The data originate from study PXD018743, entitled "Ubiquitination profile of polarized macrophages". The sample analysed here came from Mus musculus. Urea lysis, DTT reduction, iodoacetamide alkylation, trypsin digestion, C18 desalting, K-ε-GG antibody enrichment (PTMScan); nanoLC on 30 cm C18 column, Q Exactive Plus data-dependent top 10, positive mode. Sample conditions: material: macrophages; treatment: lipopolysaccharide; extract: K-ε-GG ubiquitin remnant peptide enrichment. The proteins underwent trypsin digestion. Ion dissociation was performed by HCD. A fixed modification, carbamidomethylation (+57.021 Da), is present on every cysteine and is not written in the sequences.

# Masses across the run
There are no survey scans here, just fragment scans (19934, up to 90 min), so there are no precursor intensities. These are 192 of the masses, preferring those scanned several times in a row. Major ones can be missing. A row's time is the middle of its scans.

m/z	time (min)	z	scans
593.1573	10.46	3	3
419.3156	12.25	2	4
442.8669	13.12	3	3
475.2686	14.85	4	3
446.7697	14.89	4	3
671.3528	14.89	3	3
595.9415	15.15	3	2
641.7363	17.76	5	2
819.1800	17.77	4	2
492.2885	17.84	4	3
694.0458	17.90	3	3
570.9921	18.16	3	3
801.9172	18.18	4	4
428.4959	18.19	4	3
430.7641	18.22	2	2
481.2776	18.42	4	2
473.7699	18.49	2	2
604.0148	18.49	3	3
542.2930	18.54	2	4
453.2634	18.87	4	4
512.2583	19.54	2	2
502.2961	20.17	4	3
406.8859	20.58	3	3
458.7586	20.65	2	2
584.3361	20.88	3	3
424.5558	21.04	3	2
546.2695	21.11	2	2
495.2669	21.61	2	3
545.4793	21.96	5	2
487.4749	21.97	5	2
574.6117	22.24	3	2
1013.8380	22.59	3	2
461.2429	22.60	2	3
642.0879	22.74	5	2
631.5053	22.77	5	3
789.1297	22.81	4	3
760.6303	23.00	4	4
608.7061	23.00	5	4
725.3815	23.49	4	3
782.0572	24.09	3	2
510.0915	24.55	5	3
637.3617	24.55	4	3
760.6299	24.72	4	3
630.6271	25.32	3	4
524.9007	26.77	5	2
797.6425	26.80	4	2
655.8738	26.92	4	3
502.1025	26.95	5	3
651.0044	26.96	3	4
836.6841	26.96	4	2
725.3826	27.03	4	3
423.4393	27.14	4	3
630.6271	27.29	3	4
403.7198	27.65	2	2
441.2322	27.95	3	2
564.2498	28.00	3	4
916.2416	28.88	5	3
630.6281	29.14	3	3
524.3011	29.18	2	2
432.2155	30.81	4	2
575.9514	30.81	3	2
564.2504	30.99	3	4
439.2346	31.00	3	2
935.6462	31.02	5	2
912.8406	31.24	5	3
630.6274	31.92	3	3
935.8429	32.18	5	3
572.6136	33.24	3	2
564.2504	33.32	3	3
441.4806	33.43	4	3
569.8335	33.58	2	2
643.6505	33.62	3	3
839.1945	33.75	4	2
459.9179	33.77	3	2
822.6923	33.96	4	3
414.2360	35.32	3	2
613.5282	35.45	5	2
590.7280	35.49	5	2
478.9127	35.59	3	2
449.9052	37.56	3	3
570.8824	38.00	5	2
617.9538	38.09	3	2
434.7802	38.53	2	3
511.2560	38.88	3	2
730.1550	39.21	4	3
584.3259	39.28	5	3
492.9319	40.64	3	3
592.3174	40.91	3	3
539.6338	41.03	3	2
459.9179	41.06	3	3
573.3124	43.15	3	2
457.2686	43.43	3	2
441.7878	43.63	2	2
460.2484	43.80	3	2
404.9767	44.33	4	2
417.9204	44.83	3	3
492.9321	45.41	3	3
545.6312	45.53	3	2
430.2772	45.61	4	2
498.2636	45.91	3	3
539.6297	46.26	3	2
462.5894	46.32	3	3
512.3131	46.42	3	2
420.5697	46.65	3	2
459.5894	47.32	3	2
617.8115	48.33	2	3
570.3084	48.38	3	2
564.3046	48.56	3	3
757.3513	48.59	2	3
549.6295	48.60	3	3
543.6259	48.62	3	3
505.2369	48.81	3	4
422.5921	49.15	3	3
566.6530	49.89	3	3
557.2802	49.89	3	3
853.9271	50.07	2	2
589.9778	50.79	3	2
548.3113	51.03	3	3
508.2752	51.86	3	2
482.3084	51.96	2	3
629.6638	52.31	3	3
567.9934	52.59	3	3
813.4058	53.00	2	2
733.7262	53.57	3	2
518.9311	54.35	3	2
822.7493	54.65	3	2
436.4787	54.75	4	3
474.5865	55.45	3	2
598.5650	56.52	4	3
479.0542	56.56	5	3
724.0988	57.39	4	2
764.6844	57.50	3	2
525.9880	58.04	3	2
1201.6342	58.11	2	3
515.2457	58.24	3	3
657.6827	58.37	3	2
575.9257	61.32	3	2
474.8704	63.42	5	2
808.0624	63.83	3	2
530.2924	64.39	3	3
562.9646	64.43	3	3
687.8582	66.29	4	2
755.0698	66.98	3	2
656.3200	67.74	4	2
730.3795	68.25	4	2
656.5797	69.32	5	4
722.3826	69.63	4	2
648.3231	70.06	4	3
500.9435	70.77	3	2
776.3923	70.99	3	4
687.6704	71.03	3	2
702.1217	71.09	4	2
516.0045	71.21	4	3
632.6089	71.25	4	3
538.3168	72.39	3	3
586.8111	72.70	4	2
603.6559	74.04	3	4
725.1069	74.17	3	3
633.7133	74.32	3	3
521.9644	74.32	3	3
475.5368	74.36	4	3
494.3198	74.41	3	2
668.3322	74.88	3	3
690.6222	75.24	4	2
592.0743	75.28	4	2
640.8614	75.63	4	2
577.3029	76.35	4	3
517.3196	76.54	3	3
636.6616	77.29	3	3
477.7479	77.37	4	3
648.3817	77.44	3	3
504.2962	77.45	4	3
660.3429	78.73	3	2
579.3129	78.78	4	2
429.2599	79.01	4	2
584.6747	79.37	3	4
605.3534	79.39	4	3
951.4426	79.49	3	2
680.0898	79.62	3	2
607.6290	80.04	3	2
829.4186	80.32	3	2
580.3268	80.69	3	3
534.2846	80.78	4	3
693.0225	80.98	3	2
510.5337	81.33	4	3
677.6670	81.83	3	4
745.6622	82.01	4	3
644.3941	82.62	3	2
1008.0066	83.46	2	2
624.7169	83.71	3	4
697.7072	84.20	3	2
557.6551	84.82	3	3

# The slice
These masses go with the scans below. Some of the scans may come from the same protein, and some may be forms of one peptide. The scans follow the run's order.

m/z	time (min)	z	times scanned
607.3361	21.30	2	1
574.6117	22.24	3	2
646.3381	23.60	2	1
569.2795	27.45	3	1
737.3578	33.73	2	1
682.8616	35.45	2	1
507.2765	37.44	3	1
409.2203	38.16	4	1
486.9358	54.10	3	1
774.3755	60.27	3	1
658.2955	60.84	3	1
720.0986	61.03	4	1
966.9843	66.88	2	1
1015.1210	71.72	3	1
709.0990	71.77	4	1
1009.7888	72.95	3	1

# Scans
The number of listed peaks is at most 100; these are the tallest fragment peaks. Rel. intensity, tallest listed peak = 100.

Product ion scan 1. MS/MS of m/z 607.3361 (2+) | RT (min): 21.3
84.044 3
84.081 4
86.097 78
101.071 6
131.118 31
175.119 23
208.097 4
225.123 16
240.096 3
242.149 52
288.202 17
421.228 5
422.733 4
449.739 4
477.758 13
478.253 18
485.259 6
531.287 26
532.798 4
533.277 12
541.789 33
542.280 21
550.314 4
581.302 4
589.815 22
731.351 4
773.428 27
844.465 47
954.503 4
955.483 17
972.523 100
Ranked matches:
1. IQQAK[+114.0429]NEIR 0.99
Source protein: Sorting nexin-2 (Snx2, Q9CWK8)
Matched peaks: 175.119 (y1+ +R), 288.202 (y2+ +I), 531.287 (y4+ +NE), 773.428 (y5+ +K[+114.0429]), 844.465 (y6+ +A), 422.733 (y6++), 972.523 (y7+ +Q), 242.149 (b2+ +IQ), 954.503 (y7-H2O+), 955.483 (y7-NH3+), 477.758 (y7-H2O++), 478.253 (y7-NH3++), 541.789 (y8-H2O++), 542.280 (y8-NH3++), 225.123 (b2-NH3+), 84.044 (immonium E-H2O), 86.097 (immonium L/I), 101.071 (immonium Q)

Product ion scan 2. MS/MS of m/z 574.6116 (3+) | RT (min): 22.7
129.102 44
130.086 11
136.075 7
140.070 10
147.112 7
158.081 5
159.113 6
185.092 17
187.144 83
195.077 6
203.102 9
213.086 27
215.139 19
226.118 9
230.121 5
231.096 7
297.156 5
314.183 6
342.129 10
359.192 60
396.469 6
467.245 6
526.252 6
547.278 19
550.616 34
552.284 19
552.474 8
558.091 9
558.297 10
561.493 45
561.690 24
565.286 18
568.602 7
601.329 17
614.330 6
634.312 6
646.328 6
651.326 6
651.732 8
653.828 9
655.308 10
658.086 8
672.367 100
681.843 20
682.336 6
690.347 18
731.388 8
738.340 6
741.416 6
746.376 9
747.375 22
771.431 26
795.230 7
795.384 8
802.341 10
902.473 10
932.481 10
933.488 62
Ranked matches:
1. ETEAK[+114.0429]M[+15.9949]MVANKPDK 0.95
Source protein: Sorting nexin-2 (Snx2, Q9CWK8)
Matched peaks: 147.112 (y1+ +K), 359.192 (y3+ +PD), 601.329 (y5+ +NK), 672.367 (y6+ +A), 771.431 (y7+ +V), 902.473 (y8+ +M), 646.328 (y10++ +K[+114.0429]M[+15.9949]), 681.843 (y11++ +A), 746.376 (y12++ +E), 231.096 (b2+ +ET), 129.102 (y1-H2O+), 130.086 (y1-NH3+), 614.330 (y10-CH4SO++), 213.086 (b2-H2O+), 342.129 (b3-H2O+), 655.308 (b5-H2O+), 802.341 (b6-H2O+), 203.102 (a2+), 568.602 (p-H2O+++), 314.183 (internal-ANK)

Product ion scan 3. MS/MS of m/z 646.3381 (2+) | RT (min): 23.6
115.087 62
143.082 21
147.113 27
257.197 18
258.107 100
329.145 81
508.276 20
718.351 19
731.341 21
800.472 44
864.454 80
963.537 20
Ranked matches:
1. AADAVNK[+114.0429]M[+15.9949]TIK 0.99
Source protein: Sorting nexin-2 (Snx2, Q9CWK8)
Matched peaks: 147.113 (y1+ +K), 508.276 (y4+ +M[+15.9949]TI), 864.454 (y6+ +NK[+114.0429]), 963.537 (y7+ +V), 143.082 (b2+ +AA), 258.107 (b3+ +D), 329.145 (b4+ +A), 115.087 (a2+)

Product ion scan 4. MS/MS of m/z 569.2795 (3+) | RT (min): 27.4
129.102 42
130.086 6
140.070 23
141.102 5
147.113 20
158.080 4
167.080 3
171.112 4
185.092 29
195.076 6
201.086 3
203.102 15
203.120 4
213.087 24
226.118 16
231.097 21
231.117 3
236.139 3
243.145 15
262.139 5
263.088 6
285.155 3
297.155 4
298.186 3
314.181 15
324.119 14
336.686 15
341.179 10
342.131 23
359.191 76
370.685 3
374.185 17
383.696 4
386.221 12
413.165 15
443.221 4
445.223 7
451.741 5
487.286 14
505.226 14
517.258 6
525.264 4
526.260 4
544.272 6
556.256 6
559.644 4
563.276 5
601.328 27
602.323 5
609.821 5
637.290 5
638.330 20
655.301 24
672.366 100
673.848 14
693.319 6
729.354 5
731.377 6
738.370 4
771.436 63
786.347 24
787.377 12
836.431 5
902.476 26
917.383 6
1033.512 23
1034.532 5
Relative to scan 2, this peptide measures about 16.00 Da lighter. The peaks in common include that scan's b2+, y1+, y3+, y5+, y6+, y7+ and y8+. Shifted by that mass, divided by the ion's charge: scan 2's y10++ to 638.330, y11++ to 673.848, y12++ to 738.370.
Ranked matches:
1. ETEAK[+114.0429]MMVANKPDK 0.99
Source protein: Sorting nexin-2 (Snx2, Q9CWK8)
Matched peaks: 147.113 (y1+ +K), 262.139 (y2+ +D), 359.191 (y3+ +P), 487.286 (y4+ +K), 601.328 (y5+ +N), 672.366 (y6+ +A), 336.686 (y6++), 771.436 (y7+ +V), 386.221 (y7++), 902.476 (y8+ +M), 451.741 (y8++), 1033.512 (y9+ +M), 517.258 (y9++), 638.330 (y10++ +K[+114.0429]), 673.848 (y11++ +A), 738.370 (y12++ +E), 526.260 (y13+++ +T), 231.097 (b2+ +ET), 129.102 (y1-H2O+), 130.086 (y1-NH3+), 341.179 (y3-H2O+), 213.087 (b2-H2O+), 342.131 (b3-H2O+), 413.165 (b4-H2O+), 655.301 (b5-H2O+), 786.347 (b6-H2O+), 917.383 (b7-H2O+), 203.102 (a2+), 563.276 (p-H2O+++), 171.112 (internal-VA), 201.086 (internal-EA), 203.120 (internal-MV-CO), 231.117 (internal-MV), 243.145 (internal-NK), 263.088 (internal-MM), 285.155 (internal-VAN), 314.181 (internal-AK[+114.0429]), 374.185 (internal-K[+114.0429]M), 443.221 (internal-EAK[+114.0429]), 445.223 (internal-AK[+114.0429]M), 505.226 (internal-K[+114.0429]MM), 544.272 (internal-TEAK[+114.0429])

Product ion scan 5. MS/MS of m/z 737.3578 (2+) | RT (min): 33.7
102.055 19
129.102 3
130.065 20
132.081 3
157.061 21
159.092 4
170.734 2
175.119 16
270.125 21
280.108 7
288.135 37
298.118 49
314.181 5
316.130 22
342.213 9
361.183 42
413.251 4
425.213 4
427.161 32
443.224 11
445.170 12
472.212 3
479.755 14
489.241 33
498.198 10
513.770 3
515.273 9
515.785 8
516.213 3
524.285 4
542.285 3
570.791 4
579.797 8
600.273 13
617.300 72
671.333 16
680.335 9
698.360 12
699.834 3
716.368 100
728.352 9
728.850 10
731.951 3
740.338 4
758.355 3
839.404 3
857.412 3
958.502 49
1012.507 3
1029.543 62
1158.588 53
Ranked matches:
1. EWEAK[+114.0429]VQQGER 0.99
Source protein: Sorting nexin-2 (Snx2, Q9CWK8)
Matched peaks: 175.119 (y1+ +R), 361.183 (y3+ +GE), 489.241 (y4+ +Q), 617.300 (y5+ +Q), 716.368 (y6+ +V), 958.502 (y7+ +K[+114.0429]), 479.755 (y7++), 1029.543 (y8+ +A), 515.273 (y8++), 1158.588 (y9+ +E), 579.797 (y9++), 316.130 (b2+ +EW), 445.170 (b3+ +E), 516.213 (b4+ +A), 758.355 (b5+ +K[+114.0429]), 857.412 (b6+ +V), 472.212 (y4-NH3+), 600.273 (y5-NH3+), 698.360 (y6-H2O+), 1012.507 (y8-NH3+), 570.791 (y9-H2O++), 298.118 (b2-H2O+), 427.161 (b3-H2O+), 498.198 (b4-H2O+), 740.338 (b5-H2O+), 839.404 (b6-H2O+), 102.055 (a1+), 288.135 (a2+), 728.352 (p-H2O++), 728.850 (p-NH3++), 314.181 (internal-AK[+114.0429]), 342.213 (internal-K[+114.0429]V), 413.251 (internal-AK[+114.0429]V), 425.213 (internal-EAK[+114.0429]-H2O), 443.224 (internal-EAK[+114.0429]), 159.092 (immonium W)

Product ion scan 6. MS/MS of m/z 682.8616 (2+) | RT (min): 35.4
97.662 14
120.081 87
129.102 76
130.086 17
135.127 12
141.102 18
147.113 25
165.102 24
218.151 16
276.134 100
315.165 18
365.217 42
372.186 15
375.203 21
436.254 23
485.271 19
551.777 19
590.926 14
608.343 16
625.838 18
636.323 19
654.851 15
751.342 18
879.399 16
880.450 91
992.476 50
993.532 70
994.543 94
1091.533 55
Ranked matches:
1. K[+114.0429]ELSANTAAFAK 0.99
Source protein: Sorting nexin-2 (Snx2, Q9CWK8)
Matched peaks: 147.113 (y1+ +K), 218.151 (y2+ +A), 365.217 (y3+ +F), 436.254 (y4+ +A), 608.343 (y6+ +TA), 880.450 (y9+ +SAN), 993.532 (y10+ +L), 372.186 (b2+ +K[+114.0429]E), 485.271 (b3+ +L), 129.102 (y1-H2O+), 130.086 (y1-NH3+), 120.081 (immonium F)

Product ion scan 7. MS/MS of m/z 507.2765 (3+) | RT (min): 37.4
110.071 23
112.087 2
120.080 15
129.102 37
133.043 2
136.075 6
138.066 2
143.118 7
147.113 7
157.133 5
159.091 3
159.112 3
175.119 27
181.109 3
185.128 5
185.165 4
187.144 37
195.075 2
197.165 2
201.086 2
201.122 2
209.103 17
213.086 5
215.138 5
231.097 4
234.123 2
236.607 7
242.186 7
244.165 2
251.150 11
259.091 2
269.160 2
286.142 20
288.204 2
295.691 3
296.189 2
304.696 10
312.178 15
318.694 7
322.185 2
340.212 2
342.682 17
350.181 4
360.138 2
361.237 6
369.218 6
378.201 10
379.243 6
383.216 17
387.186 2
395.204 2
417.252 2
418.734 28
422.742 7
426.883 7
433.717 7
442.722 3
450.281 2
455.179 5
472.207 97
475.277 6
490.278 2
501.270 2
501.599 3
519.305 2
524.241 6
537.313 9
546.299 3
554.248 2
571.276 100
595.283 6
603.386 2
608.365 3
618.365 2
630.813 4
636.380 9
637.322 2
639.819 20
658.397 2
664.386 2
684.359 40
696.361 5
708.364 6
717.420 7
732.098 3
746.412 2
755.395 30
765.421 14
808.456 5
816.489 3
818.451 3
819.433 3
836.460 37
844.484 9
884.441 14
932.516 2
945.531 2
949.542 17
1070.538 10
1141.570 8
Ranked matches:
1. KLHASVEALVCHR 0.99
Source protein: Sorting nexin-2 (Snx2, Q9CWK8)
Matched peaks: 175.119 (y1+ +R), 312.178 (y2+ +H), 472.207 (y3+ +C), 236.607 (y3++), 571.276 (y4+ +V), 286.142 (y4++), 684.359 (y5+ +L), 342.682 (y5++), 755.395 (y6+ +A), 378.201 (y6++), 884.441 (y7+ +E), 442.722 (y7++), 1070.538 (y9+ +SV), 1141.570 (y10+ +A), 639.819 (y11++ +H), 426.883 (y11+++), 696.361 (y12++ +L), 242.186 (b2+ +KL), 379.243 (b3+ +H), 450.281 (b4+ +A), 537.313 (b5+ +S), 269.160 (b5++), 636.380 (b6+ +V), 318.694 (b6++), 765.421 (b7+ +E), 383.216 (b7++), 836.460 (b8+ +A), 418.734 (b8++), 949.542 (b9+ +L), 475.277 (b9++), 455.179 (y3-NH3+), 554.248 (y4-NH3+), 433.717 (y7-H2O++), 630.813 (y11-H2O++), 361.237 (b3-H2O+), 519.305 (b5-H2O+), 618.365 (b6-H2O+), 818.451 (b8-H2O+), 819.433 (b8-NH3+), 932.516 (b9-NH3+), 501.270 (p-H2O+++), 501.599 (p-NH3+++), 157.133 (internal-AL-CO), 181.109 (internal-HA-CO), 185.128 (internal-AL), 201.086 (internal-EA), 209.103 (internal-HA), 251.150 (internal-LH), 322.185 (internal-LHA), 387.186 (internal-ASVE), 395.204 (internal-HASV), 110.071 (immonium H), 112.087 (immonium R-NH3), 133.043 (immonium C(cam))

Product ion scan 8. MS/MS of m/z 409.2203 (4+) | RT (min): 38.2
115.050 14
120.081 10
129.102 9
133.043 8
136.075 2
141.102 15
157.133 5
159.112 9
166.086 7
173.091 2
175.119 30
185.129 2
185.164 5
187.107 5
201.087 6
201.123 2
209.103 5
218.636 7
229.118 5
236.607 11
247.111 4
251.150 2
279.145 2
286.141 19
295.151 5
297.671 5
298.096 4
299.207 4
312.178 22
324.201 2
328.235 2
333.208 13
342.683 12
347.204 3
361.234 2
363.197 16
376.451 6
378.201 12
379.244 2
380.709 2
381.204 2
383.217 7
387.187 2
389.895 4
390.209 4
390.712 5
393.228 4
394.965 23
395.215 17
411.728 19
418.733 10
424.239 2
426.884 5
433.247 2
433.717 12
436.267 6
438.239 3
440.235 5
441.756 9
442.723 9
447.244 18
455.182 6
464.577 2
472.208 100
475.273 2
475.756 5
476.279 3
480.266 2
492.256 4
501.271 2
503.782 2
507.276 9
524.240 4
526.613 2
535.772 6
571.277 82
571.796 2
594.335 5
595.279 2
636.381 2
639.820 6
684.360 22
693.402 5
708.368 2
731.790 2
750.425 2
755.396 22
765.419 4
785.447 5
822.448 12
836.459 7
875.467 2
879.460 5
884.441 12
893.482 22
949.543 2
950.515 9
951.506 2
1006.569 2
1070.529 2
Compared with scan 7, the neutral mass is about 114.04 Da heavier. Recurring here: scan 7's y5++, y6+, y6++, y7+, y7++, y9+, y11++ and y11+++. Shifted by that mass, divided by the ion's charge: scan 7's b6+ to 750.425, b7+ to 879.460, b7++ to 440.235, b8++ to 475.756.
Ranked matches:
1. K[+114.0429]LHASVEALVCHR 0.99
Source protein: Sorting nexin-2 (Snx2, Q9CWK8)
Matched peaks: 175.119 (y1+ +R), 312.178 (y2+ +H), 472.208 (y3+ +C), 236.607 (y3++), 571.277 (y4+ +V), 286.141 (y4++), 684.360 (y5+ +L), 342.683 (y5++), 755.396 (y6+ +A), 378.201 (y6++), 884.441 (y7+ +E), 442.723 (y7++), 492.256 (y8++ +V), 1070.529 (y9+ +S), 535.772 (y9++), 639.820 (y11++ +HA), 426.884 (y11+++), 464.577 (y12+++ +L), 750.425 (b6+), 879.460 (b7+ +E), 440.235 (b7++), 475.756 (b8++ +A), 295.151 (y2-NH3+), 455.182 (y3-NH3+), 433.717 (y7-H2O++), 475.273 (b3-H2O+), 328.235 (a2+), 157.133 (internal-AL-CO), 159.112 (internal-SV-CO), 173.091 (internal-EA-CO), 185.129 (internal-AL), 187.107 (internal-SV), 201.087 (internal-EA), 201.123 (internal-VE-CO), 209.103 (internal-HA), 229.118 (internal-VE), 251.150 (internal-LH), 298.096 (internal-CH), 387.187 (internal-ASVE), 133.043 (immonium C(cam))

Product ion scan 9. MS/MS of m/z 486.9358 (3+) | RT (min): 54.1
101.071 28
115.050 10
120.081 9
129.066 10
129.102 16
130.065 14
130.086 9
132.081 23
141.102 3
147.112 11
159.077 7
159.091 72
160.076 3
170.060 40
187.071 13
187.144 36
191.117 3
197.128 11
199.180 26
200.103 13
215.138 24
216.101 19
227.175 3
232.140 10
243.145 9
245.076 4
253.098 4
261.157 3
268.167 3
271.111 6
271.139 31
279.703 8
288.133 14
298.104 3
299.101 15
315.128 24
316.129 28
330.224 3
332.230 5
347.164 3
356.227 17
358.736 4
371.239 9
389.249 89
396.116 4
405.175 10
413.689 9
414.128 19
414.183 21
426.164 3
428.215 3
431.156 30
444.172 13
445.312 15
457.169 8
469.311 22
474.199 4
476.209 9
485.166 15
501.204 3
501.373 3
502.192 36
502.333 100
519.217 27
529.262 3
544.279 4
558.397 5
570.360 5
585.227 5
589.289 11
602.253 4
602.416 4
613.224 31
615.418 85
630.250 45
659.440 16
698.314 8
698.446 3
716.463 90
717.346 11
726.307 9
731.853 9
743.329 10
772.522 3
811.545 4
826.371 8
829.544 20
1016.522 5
Ranked matches:
1. WEDAQITLLK[+114.0429]K 0.99
Source protein: Sorting nexin-2 (Snx2, Q9CWK8)
Matched peaks: 147.112 (y1+ +K), 389.249 (y2+ +K[+114.0429]), 502.333 (y3+ +L), 615.418 (y4+ +L), 716.463 (y5+ +T), 358.736 (y5++), 829.544 (y6+ +I), 316.129 (b2+ +WE), 431.156 (b3+ +D), 502.192 (b4+ +A), 630.250 (b5+ +Q), 743.329 (b6+ +I), 129.102 (y1-H2O+), 130.086 (y1-NH3+), 371.239 (y2-H2O+), 811.545 (y6-H2O+), 613.224 (b5-NH3+), 726.307 (b6-NH3+), 826.371 (b7-H2O+), 288.133 (a2+), 474.199 (a4+), 602.253 (a5+), 159.077 (internal-DA-CO), 187.071 (internal-DA), 187.144 (internal-IT-CO), 197.128 (internal-IT-H2O), 199.180 (internal-LL-CO), 200.103 (internal-AQ), 215.138 (internal-IT), 227.175 (internal-LL), 245.076 (internal-ED), 315.128 (internal-DAQ), 356.227 (internal-LK[+114.0429]), 428.215 (internal-DAQI), 444.172 (internal-EDAQ), 469.311 (internal-LLK[+114.0429]), 570.360 (internal-TLLK[+114.0429]), 101.071 (immonium Q), 159.091 (immonium W)

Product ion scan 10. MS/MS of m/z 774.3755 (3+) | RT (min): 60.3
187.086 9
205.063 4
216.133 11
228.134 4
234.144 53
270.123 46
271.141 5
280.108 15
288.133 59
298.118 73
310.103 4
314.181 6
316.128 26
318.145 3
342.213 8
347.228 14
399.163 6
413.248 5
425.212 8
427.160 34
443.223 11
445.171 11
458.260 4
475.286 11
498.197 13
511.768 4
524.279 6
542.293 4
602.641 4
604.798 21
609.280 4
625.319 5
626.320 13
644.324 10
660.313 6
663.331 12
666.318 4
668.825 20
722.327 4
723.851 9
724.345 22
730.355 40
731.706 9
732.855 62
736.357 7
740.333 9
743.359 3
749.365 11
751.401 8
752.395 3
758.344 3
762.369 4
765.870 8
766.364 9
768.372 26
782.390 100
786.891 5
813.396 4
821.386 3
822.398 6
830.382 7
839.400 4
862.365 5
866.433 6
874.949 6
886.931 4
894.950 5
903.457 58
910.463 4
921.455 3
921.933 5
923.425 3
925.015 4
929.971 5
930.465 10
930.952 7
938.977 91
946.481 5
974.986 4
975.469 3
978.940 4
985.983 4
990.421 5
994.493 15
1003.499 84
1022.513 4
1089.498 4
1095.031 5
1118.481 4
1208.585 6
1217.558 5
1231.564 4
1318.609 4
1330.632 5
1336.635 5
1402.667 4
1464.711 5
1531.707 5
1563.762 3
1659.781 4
Relative to scan 5, this peptide measures about 847.40 Da heavier. Shared peaks include that scan's b2+, b3+ and b5+. Shifted by that mass, divided by the ion's charge: scan 5's y3+ to 1208.585 (y10+ here), y4+ to 1336.635 (y11+ here), y5+ to 1464.711 (y12+ here), y6+ to 1563.762 (y13+ here), y7++ to 903.457 (y14++ here).
Ranked matches:
1. EWEAK[+114.0429]VQQGERDFEQISK 0.99
Source protein: Sorting nexin-2 (Snx2, Q9CWK8)
Matched peaks: 234.144 (y2+ +SK), 347.228 (y3+ +I), 475.286 (y4+ +Q), 751.401 (y6+ +FE), 511.768 (y8++ +RD), 1208.585 (y10+ +GE), 604.798 (y10++), 1336.635 (y11+ +Q), 668.825 (y11++), 1464.711 (y12+ +Q), 732.855 (y12++), 1563.762 (y13+ +V), 782.390 (y13++), 903.457 (y14++ +K[+114.0429]), 938.977 (y15++ +A), 626.320 (y15+++), 1003.499 (y16++ +E), 316.128 (b2+ +EW), 445.171 (b3+ +E), 758.344 (b5+ +AK[+114.0429]), 216.133 (y2-H2O+), 458.260 (y4-NH3+), 660.313 (y11-NH3++), 723.851 (y12-H2O++), 724.345 (y12-NH3++), 894.950 (y14-NH3++), 929.971 (y15-H2O++), 930.465 (y15-NH3++), 994.493 (y16-H2O++), 298.118 (b2-H2O+), 427.160 (b3-H2O+), 498.197 (b4-H2O+), 740.333 (b5-H2O+), 839.400 (b6-H2O+), 978.940 (b15-H2O++), 288.133 (a2+), 768.372 (p-H2O+++), 228.134 (internal-VQ), 314.181 (internal-AK[+114.0429]), 342.213 (internal-K[+114.0429]V), 413.248 (internal-AK[+114.0429]V), 425.212 (internal-EAK[+114.0429]-H2O), 443.223 (internal-EAK[+114.0429]), 542.293 (internal-EAK[+114.0429]V)

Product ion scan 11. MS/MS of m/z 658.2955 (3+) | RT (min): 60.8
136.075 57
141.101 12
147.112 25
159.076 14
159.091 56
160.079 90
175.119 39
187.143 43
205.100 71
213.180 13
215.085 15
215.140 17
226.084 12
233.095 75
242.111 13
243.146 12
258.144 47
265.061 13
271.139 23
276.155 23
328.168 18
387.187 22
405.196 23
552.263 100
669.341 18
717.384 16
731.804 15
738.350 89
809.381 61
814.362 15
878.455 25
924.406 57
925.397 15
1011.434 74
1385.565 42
Ranked matches:
1. MTIK[+114.0429]MNESDAWFEEK 0.99
Source protein: Sorting nexin-2 (Snx2, Q9CWK8)
Matched peaks: 147.112 (y1+ +K), 276.155 (y2+ +E), 405.196 (y3+ +E), 552.263 (y4+ +F), 738.350 (y5+ +W), 809.381 (y6+ +A), 924.406 (y7+ +D), 1011.434 (y8+ +S), 1385.565 (y11+ +MNE), 814.362 (y12++ +K[+114.0429]), 233.095 (b2+ +MT), 258.144 (y2-H2O+), 387.187 (y3-H2O+), 215.085 (b2-H2O+), 328.168 (b3-H2O+), 205.100 (a2+), 187.143 (internal-TI-CO), 215.140 (internal-TI), 159.091 (immonium W)

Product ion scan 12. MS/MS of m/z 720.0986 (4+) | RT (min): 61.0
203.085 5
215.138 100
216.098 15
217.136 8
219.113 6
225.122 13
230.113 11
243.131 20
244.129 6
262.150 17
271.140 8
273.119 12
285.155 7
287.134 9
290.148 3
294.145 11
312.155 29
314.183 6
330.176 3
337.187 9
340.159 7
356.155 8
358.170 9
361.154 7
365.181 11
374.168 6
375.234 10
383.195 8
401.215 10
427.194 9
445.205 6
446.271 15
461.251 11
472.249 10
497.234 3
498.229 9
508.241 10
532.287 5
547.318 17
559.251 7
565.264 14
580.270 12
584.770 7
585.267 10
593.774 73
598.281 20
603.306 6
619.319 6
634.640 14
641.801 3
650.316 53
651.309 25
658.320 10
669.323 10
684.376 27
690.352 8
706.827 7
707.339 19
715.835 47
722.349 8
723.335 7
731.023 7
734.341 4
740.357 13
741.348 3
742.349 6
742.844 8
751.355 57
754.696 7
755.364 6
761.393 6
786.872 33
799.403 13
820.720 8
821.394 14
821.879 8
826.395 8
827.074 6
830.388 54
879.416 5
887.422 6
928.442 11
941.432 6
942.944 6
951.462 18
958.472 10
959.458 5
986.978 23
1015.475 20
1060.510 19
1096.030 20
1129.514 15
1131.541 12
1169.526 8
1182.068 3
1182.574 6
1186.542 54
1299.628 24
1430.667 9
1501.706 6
Ranked matches:
1. ELSANTAAFAK[+114.0429]SAAMLGNSEDHTALSR 0.99
Source protein: Sorting nexin-2 (Snx2, Q9CWK8)
Matched peaks: 262.150 (y2+ +SR), 375.234 (y3+ +L), 446.271 (y4+ +A), 547.318 (y5+ +T), 684.376 (y6+ +H), 799.403 (y7+ +D), 928.442 (y8+ +E), 1015.475 (y9+ +S), 508.241 (y9++), 1129.514 (y10+ +N), 565.264 (y10++), 1186.542 (y11+ +G), 593.774 (y11++), 1299.628 (y12+ +L), 650.316 (y12++), 1430.667 (y13+ +M), 715.835 (y13++), 1501.706 (y14+ +A), 751.355 (y14++), 786.872 (y15++ +A), 830.388 (y16++ +S), 951.462 (y17++ +K[+114.0429]), 634.640 (y17+++), 986.978 (y18++ +A), 658.320 (y18+++), 1060.510 (y19++ +F), 707.339 (y19+++), 1096.030 (y20++ +A), 731.023 (y20+++), 1131.541 (y21++ +A), 754.696 (y21+++), 1182.068 (y22++ +T), 826.395 (y23+++ +N), 243.131 (b2+ +EL), 1169.526 (y11-NH3+), 584.770 (y11-H2O++), 585.267 (y11-NH3++), 641.801 (y12-NH3++), 706.827 (y13-H2O++), 742.349 (y14-H2O++), 742.844 (y14-NH3++), 821.879 (y16-NH3++), 942.944 (y17-NH3++), 225.122 (b2-H2O+), 312.155 (b3-H2O+), 383.195 (b4-H2O+), 497.234 (b5-H2O+), 598.281 (b6-H2O+), 669.323 (b7-H2O+), 740.357 (b8-H2O+), 887.422 (b9-H2O+), 215.138 (a2+), 203.085 (internal-AM), 216.098 (internal-NT), 219.113 (internal-AF), 230.113 (internal-SAA), 244.129 (internal-TAA), 273.119 (internal-SAN), 285.155 (internal-LGN), 287.134 (internal-ANT), 290.148 (internal-AAF), 314.183 (internal-AK[+114.0429]), 330.176 (internal-K[+114.0429]S), 358.170 (internal-ANTA), 361.154 (internal-SAAM), 374.168 (internal-SANT), 401.215 (internal-AK[+114.0429]S), 461.251 (internal-FAK[+114.0429]), 472.249 (internal-AK[+114.0429]SA), 532.287 (internal-AFAK[+114.0429]), 1182.574 (y22++ iso1)

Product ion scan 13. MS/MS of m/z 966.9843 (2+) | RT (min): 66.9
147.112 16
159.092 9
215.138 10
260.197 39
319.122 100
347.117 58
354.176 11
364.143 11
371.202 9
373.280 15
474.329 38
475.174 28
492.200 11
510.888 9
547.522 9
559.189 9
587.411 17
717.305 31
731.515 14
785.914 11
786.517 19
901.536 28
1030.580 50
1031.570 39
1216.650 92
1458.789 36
Ranked matches:
1. CWQK[+114.0429]WEDAQITLLK 0.99
Source protein: Sorting nexin-2 (Snx2, Q9CWK8)
Matched peaks: 147.112 (y1+ +K), 260.197 (y2+ +L), 373.280 (y3+ +L), 474.329 (y4+ +T), 587.411 (y5+ +I), 901.536 (y8+ +DAQ), 1030.580 (y9+ +E), 1216.650 (y10+ +W), 1458.789 (y11+ +K[+114.0429]), 347.117 (b2+ +CW), 475.174 (b3+ +Q), 717.305 (b4+ +K[+114.0429]), 319.122 (a2+), 215.138 (internal-IT), 371.202 (internal-QK[+114.0429]), 159.092 (immonium W)

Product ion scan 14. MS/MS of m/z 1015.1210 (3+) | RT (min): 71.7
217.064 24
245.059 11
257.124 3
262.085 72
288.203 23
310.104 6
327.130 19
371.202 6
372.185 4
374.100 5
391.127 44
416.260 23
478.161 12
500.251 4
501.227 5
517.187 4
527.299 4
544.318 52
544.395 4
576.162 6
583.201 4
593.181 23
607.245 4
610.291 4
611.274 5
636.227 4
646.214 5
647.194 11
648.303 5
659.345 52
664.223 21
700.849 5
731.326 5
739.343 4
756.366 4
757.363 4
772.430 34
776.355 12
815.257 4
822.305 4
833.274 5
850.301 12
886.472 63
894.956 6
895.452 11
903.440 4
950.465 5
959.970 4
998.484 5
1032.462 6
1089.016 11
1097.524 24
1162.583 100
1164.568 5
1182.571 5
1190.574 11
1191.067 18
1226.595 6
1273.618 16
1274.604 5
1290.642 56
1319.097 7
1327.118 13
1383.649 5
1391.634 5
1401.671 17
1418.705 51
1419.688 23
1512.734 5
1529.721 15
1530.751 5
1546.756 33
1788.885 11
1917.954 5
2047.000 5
Ranked matches:
1. M[+15.9949]NESDAWFEEK[+114.0429]QQQFENLDQQLR 0.99
Source protein: Sorting nexin-2 (Snx2, Q9CWK8)
Matched peaks: 288.203 (y2+ +LR), 416.260 (y3+ +Q), 544.318 (y4+ +Q), 659.345 (y5+ +D), 772.430 (y6+ +L), 886.472 (y7+ +N), 1162.583 (y9+ +FE), 1290.642 (y10+ +Q), 1418.705 (y11+ +Q), 1546.756 (y12+ +Q), 1788.885 (y13+ +K[+114.0429]), 894.956 (y13++), 1917.954 (y14+ +E), 2047.000 (y15+ +E), 1097.524 (y16++ +F), 1190.574 (y17++ +W), 1327.118 (y20++ +SDA), 1391.634 (y21++ +E), 262.085 (b2+ +M[+15.9949]N), 391.127 (b3+ +E), 478.161 (b4+ +S), 593.181 (b5+ +D), 664.223 (b6+ +A), 850.301 (b7+ +W), 527.299 (y4-NH3+), 998.484 (y8-NH3+), 1273.618 (y10-NH3+), 1401.671 (y11-NH3+), 700.849 (y11-H2O++), 1529.721 (y12-NH3+), 950.465 (y14-H2O++), 1089.016 (y16-NH3++), 1274.604 (y19-H2O++), 245.059 (b2-NH3+), 327.130 (b3-CH4SO+), 374.100 (b3-NH3+), 576.162 (b5-NH3+), 646.214 (b6-H2O+), 647.194 (b6-NH3+), 833.274 (b7-NH3+), 636.227 (a6+), 822.305 (a7+), 257.124 (internal-QQ), 371.202 (internal-K[+114.0429]Q), 372.185 (internal-EK[+114.0429]), 501.227 (internal-EEK[+114.0429]), 895.452 (y13++ iso1), 1191.067 (y17++ iso1)

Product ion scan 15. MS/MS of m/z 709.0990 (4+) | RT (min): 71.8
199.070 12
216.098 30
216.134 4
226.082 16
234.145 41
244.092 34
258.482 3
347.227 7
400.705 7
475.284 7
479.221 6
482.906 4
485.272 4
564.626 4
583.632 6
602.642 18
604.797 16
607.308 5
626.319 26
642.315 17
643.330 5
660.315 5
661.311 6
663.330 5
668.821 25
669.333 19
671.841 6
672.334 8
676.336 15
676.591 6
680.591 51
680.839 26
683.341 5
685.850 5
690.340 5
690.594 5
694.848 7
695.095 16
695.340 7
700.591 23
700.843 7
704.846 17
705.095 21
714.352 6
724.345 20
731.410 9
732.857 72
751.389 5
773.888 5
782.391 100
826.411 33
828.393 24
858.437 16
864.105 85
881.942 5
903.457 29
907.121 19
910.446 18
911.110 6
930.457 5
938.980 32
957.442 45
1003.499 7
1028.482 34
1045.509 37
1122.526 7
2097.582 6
Compared with scan 10, the neutral mass is about 512.26 Da heavier. Recurring here: that scan's y10++, y11++, y12++, y13++, y14++, y15++, y15+++ and y16++. Shifted by that mass: scan 10's b2+ to 828.393 (b6+ here), b3+ to 957.442 (b7+ here).
Ranked matches:
1. NEIREWEAK[+114.0429]VQQGERDFEQISK 0.99
Source protein: Sorting nexin-2 (Snx2, Q9CWK8)
Matched peaks: 234.145 (y2+ +SK), 347.227 (y3+ +I), 475.284 (y4+ +Q), 751.389 (y6+ +FE), 604.797 (y10++), 668.821 (y11++ +Q), 732.857 (y12++ +Q), 782.391 (y13++ +V), 903.457 (y14++ +K[+114.0429]), 602.642 (y14+++), 938.980 (y15++ +A), 626.319 (y15+++), 1003.499 (y16++ +E), 669.333 (y16+++), 826.411 (y19+++ +REW), 864.105 (y20+++ +I), 907.121 (y21+++ +E), 680.591 (y21++++), 244.092 (b2+ +NE), 642.315 (b5+ +IRE), 828.393 (b6+ +W), 957.442 (b7+ +E), 479.221 (b7++), 1028.482 (b8+ +A), 216.134 (y2-H2O+), 660.315 (y11-NH3++), 724.345 (y12-NH3++), 773.888 (y13-NH3++), 930.457 (y15-NH3++), 226.082 (b2-H2O+), 676.336 (b10-H2O++), 216.098 (a2+), 704.846 (p-NH3++++), 680.839 (y21++++ iso1), 705.095 (p-NH3++++ iso1)

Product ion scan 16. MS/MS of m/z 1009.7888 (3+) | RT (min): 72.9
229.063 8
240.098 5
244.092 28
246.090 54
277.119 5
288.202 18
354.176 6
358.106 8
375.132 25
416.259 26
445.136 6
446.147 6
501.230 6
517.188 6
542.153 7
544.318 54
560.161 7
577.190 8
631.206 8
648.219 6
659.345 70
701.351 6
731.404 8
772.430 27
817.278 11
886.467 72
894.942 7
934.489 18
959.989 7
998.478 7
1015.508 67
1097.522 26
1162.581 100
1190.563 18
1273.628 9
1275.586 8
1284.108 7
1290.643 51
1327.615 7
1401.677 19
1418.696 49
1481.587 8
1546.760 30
Compared with scan 14, the neutral mass is about 16.00 Da lighter. Shared peaks include scan 14's y7+, y9+, y10+, y11+, y12+, y13++, y16++ and y17++. Moved by the same mass: scan 14's b2+ to 246.090, b3+ to 375.132, b5+ to 577.190, b6+ to 648.219.
Ranked matches:
1. MNESDAWFEEK[+114.0429]QQQFENLDQQLR 0.99
Source protein: Sorting nexin-2 (Snx2, Q9CWK8)
Matched peaks: 288.202 (y2+ +LR), 416.259 (y3+ +Q), 544.318 (y4+ +Q), 659.345 (y5+ +D), 772.430 (y6+ +L), 886.467 (y7+ +N), 1015.508 (y8+ +E), 1162.581 (y9+ +F), 1290.643 (y10+ +Q), 1418.696 (y11+ +Q), 1546.760 (y12+ +Q), 894.942 (y13++ +K[+114.0429]), 1097.522 (y16++ +FEE), 1190.563 (y17++ +W), 246.090 (b2+ +MN), 375.132 (b3+ +E), 577.190 (b5+ +SD), 648.219 (b6+ +A), 1481.587 (b11+), 998.478 (y8-NH3+), 1273.628 (y10-NH3+), 1401.677 (y11-NH3+), 229.063 (b2-NH3+), 358.106 (b3-NH3+), 445.136 (b4-NH3+), 560.161 (b5-NH3+), 631.206 (b6-NH3+), 817.278 (b7-NH3+), 244.092 (internal-NE), 277.119 (internal-FE), 446.147 (internal-NESD), 501.230 (internal-EEK[+114.0429])

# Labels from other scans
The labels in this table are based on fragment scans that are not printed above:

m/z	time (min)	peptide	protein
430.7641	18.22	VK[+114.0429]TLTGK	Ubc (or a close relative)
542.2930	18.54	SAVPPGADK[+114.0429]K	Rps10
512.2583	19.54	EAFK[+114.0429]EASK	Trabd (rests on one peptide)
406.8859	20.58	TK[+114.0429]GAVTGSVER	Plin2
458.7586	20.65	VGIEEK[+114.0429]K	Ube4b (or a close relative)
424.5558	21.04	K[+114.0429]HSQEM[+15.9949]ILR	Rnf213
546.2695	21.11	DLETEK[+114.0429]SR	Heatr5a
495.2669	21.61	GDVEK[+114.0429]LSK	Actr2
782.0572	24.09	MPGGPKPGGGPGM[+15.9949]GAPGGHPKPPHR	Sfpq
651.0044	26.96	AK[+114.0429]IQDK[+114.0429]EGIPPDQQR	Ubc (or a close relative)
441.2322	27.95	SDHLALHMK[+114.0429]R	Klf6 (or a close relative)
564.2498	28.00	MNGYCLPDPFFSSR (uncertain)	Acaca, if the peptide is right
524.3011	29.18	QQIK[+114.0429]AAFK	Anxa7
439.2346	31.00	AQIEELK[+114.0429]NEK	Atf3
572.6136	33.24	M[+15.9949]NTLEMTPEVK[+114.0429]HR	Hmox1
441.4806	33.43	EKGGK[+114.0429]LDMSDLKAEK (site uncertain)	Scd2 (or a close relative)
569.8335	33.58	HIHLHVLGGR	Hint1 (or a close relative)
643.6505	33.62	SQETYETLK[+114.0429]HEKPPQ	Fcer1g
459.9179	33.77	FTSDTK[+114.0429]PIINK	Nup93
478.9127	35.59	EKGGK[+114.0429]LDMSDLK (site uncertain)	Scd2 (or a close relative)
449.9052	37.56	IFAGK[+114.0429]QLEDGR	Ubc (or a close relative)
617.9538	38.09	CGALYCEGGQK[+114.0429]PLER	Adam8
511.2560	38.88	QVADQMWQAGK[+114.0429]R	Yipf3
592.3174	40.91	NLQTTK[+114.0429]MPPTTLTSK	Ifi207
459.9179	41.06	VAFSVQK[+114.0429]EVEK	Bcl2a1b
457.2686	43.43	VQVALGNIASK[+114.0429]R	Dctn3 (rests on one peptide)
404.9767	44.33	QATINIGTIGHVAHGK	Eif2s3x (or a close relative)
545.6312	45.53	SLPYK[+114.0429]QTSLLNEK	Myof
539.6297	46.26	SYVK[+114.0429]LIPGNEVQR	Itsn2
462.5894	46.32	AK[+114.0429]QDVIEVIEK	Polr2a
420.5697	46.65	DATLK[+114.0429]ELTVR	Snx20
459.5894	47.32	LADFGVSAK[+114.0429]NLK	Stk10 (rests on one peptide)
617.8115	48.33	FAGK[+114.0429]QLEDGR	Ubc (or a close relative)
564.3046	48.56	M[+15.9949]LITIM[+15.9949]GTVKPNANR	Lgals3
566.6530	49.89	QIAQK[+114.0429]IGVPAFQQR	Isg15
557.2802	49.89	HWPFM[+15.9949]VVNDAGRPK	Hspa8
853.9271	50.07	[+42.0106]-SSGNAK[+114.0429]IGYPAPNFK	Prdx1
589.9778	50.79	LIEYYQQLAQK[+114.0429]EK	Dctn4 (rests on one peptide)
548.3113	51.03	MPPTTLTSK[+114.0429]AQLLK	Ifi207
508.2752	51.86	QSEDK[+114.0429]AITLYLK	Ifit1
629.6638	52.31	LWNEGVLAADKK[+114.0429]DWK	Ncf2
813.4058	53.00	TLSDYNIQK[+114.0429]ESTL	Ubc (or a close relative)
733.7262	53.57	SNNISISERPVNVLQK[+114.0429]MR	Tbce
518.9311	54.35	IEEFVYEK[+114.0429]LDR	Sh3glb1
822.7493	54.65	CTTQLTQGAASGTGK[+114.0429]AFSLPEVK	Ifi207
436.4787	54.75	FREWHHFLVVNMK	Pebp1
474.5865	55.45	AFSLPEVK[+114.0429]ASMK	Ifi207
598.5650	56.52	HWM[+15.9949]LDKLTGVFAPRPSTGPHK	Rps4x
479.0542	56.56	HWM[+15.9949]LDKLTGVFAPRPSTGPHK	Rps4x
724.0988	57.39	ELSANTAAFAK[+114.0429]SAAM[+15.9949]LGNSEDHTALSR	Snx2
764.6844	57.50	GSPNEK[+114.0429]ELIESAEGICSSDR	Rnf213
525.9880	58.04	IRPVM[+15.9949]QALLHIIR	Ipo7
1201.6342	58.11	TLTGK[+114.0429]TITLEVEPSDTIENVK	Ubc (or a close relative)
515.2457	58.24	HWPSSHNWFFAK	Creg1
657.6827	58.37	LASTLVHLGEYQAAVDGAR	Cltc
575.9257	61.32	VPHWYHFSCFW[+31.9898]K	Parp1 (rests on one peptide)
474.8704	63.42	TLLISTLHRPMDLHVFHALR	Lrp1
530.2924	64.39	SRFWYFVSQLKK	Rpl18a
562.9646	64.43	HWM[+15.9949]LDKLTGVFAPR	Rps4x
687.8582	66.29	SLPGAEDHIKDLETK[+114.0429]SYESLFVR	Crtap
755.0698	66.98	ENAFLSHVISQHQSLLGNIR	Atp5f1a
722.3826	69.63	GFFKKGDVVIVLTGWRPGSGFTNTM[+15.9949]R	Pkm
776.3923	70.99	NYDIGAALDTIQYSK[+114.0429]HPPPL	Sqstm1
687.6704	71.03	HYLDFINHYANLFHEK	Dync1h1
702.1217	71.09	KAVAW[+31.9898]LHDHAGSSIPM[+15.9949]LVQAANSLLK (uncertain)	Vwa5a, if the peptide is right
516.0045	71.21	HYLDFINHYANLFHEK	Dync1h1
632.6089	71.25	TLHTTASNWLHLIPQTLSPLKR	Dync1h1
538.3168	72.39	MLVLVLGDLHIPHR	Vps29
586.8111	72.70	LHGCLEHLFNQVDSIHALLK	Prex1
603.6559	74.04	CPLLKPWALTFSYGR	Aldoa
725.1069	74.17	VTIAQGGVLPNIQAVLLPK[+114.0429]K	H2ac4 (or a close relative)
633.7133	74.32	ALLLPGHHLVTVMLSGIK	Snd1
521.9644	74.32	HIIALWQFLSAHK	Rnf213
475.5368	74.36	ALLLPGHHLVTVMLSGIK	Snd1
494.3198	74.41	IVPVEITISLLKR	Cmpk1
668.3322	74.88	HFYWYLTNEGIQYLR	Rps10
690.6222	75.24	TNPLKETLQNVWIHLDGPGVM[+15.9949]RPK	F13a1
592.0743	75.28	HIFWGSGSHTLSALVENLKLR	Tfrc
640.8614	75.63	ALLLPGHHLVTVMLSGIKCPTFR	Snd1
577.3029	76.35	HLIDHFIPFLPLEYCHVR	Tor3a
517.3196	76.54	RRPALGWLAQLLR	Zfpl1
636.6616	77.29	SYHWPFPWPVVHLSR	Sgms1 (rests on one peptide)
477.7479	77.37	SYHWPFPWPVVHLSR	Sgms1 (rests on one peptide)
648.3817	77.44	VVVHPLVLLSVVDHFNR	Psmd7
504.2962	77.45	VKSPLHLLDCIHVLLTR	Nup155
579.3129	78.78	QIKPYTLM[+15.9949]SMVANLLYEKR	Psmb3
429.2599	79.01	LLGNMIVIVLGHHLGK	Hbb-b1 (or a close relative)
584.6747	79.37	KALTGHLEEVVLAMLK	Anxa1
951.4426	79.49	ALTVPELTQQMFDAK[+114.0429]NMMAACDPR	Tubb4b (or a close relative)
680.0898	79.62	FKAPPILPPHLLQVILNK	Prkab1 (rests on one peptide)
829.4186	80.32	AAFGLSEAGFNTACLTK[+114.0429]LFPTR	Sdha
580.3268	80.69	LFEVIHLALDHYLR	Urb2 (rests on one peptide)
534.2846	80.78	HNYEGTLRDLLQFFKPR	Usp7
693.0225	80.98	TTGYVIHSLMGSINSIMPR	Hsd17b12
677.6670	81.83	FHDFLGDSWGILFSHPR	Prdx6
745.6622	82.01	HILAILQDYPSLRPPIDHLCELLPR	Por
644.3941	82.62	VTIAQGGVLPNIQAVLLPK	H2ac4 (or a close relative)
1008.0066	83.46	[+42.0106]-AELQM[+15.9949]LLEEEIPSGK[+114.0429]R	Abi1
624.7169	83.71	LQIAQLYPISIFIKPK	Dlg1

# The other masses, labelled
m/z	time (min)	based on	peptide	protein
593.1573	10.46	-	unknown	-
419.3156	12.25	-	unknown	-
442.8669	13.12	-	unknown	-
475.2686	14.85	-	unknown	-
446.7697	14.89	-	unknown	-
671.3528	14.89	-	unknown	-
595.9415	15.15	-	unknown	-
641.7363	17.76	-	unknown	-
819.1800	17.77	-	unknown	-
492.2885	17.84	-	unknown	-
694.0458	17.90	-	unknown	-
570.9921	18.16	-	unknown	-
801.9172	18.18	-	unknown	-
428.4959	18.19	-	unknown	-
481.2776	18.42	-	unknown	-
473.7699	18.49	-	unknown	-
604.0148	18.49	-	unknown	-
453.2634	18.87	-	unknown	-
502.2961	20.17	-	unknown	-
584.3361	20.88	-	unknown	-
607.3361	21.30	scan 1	IQQAK[+114.0429]NEIR	Snx2
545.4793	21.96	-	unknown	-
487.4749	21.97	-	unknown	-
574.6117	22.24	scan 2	ETEAK[+114.0429]M[+15.9949]MVANKPDK	Snx2
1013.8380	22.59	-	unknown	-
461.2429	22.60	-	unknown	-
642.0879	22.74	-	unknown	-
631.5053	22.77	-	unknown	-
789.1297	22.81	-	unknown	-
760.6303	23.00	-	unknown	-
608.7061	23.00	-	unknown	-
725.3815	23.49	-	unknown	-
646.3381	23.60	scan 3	AADAVNK[+114.0429]M[+15.9949]TIK	Snx2
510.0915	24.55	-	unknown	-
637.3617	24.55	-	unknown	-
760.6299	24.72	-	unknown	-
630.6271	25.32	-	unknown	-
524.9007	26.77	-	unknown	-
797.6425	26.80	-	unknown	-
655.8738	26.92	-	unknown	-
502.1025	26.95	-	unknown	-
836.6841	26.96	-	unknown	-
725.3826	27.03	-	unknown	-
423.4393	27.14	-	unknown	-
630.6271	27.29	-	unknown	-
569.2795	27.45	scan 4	ETEAK[+114.0429]MMVANKPDK	Snx2
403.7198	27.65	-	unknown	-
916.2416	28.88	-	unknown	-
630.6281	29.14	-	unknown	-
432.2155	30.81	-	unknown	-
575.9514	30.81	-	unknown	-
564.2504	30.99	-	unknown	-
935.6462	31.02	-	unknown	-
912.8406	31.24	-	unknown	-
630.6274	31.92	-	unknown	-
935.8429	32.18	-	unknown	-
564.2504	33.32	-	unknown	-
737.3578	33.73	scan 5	EWEAK[+114.0429]VQQGER	Snx2
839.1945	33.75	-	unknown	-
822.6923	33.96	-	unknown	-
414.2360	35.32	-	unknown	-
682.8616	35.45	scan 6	K[+114.0429]ELSANTAAFAK	Snx2
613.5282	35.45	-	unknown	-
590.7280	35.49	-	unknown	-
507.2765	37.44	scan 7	KLHASVEALVCHR	Snx2
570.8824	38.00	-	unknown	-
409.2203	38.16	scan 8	K[+114.0429]LHASVEALVCHR	Snx2
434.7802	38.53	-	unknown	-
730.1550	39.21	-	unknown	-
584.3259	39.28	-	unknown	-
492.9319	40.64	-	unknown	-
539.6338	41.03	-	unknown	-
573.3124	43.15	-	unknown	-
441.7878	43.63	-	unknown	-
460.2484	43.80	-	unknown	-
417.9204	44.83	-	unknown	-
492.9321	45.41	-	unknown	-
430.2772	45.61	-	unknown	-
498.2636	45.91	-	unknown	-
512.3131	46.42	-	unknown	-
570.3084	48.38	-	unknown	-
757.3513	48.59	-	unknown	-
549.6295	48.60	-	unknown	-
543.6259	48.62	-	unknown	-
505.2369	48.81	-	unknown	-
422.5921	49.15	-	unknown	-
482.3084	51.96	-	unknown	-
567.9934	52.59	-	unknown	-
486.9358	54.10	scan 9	WEDAQITLLK[+114.0429]K	Snx2
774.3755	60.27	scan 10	EWEAK[+114.0429]VQQGERDFEQISK	Snx2
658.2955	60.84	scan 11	MTIK[+114.0429]MNESDAWFEEK	Snx2
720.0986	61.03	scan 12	ELSANTAAFAK[+114.0429]SAAMLGNSEDHTALSR	Snx2
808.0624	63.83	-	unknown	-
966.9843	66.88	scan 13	CWQK[+114.0429]WEDAQITLLK	Snx2
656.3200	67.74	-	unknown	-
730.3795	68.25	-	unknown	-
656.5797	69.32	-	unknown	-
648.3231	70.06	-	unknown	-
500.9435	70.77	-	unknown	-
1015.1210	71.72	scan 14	M[+15.9949]NESDAWFEEK[+114.0429]QQQFENLDQQLR	Snx2
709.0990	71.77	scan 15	NEIREWEAK[+114.0429]VQQGERDFEQISK	Snx2
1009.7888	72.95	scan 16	MNESDAWFEEK[+114.0429]QQQFENLDQQLR	Snx2
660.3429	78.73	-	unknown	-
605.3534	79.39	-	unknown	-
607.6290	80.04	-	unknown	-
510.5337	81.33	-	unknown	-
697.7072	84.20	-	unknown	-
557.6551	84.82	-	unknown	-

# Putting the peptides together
- Scans 1, 2, 3, 4, 5, 6, 7, 8, 9, 10, 11, 12, 13, 14, 15 and 16: 13 peptides of Sorting nexin-2 (Snx2, Q9CWK8). These scans cover residues 288-362, 413-427 and 429-469 of its 519 residues.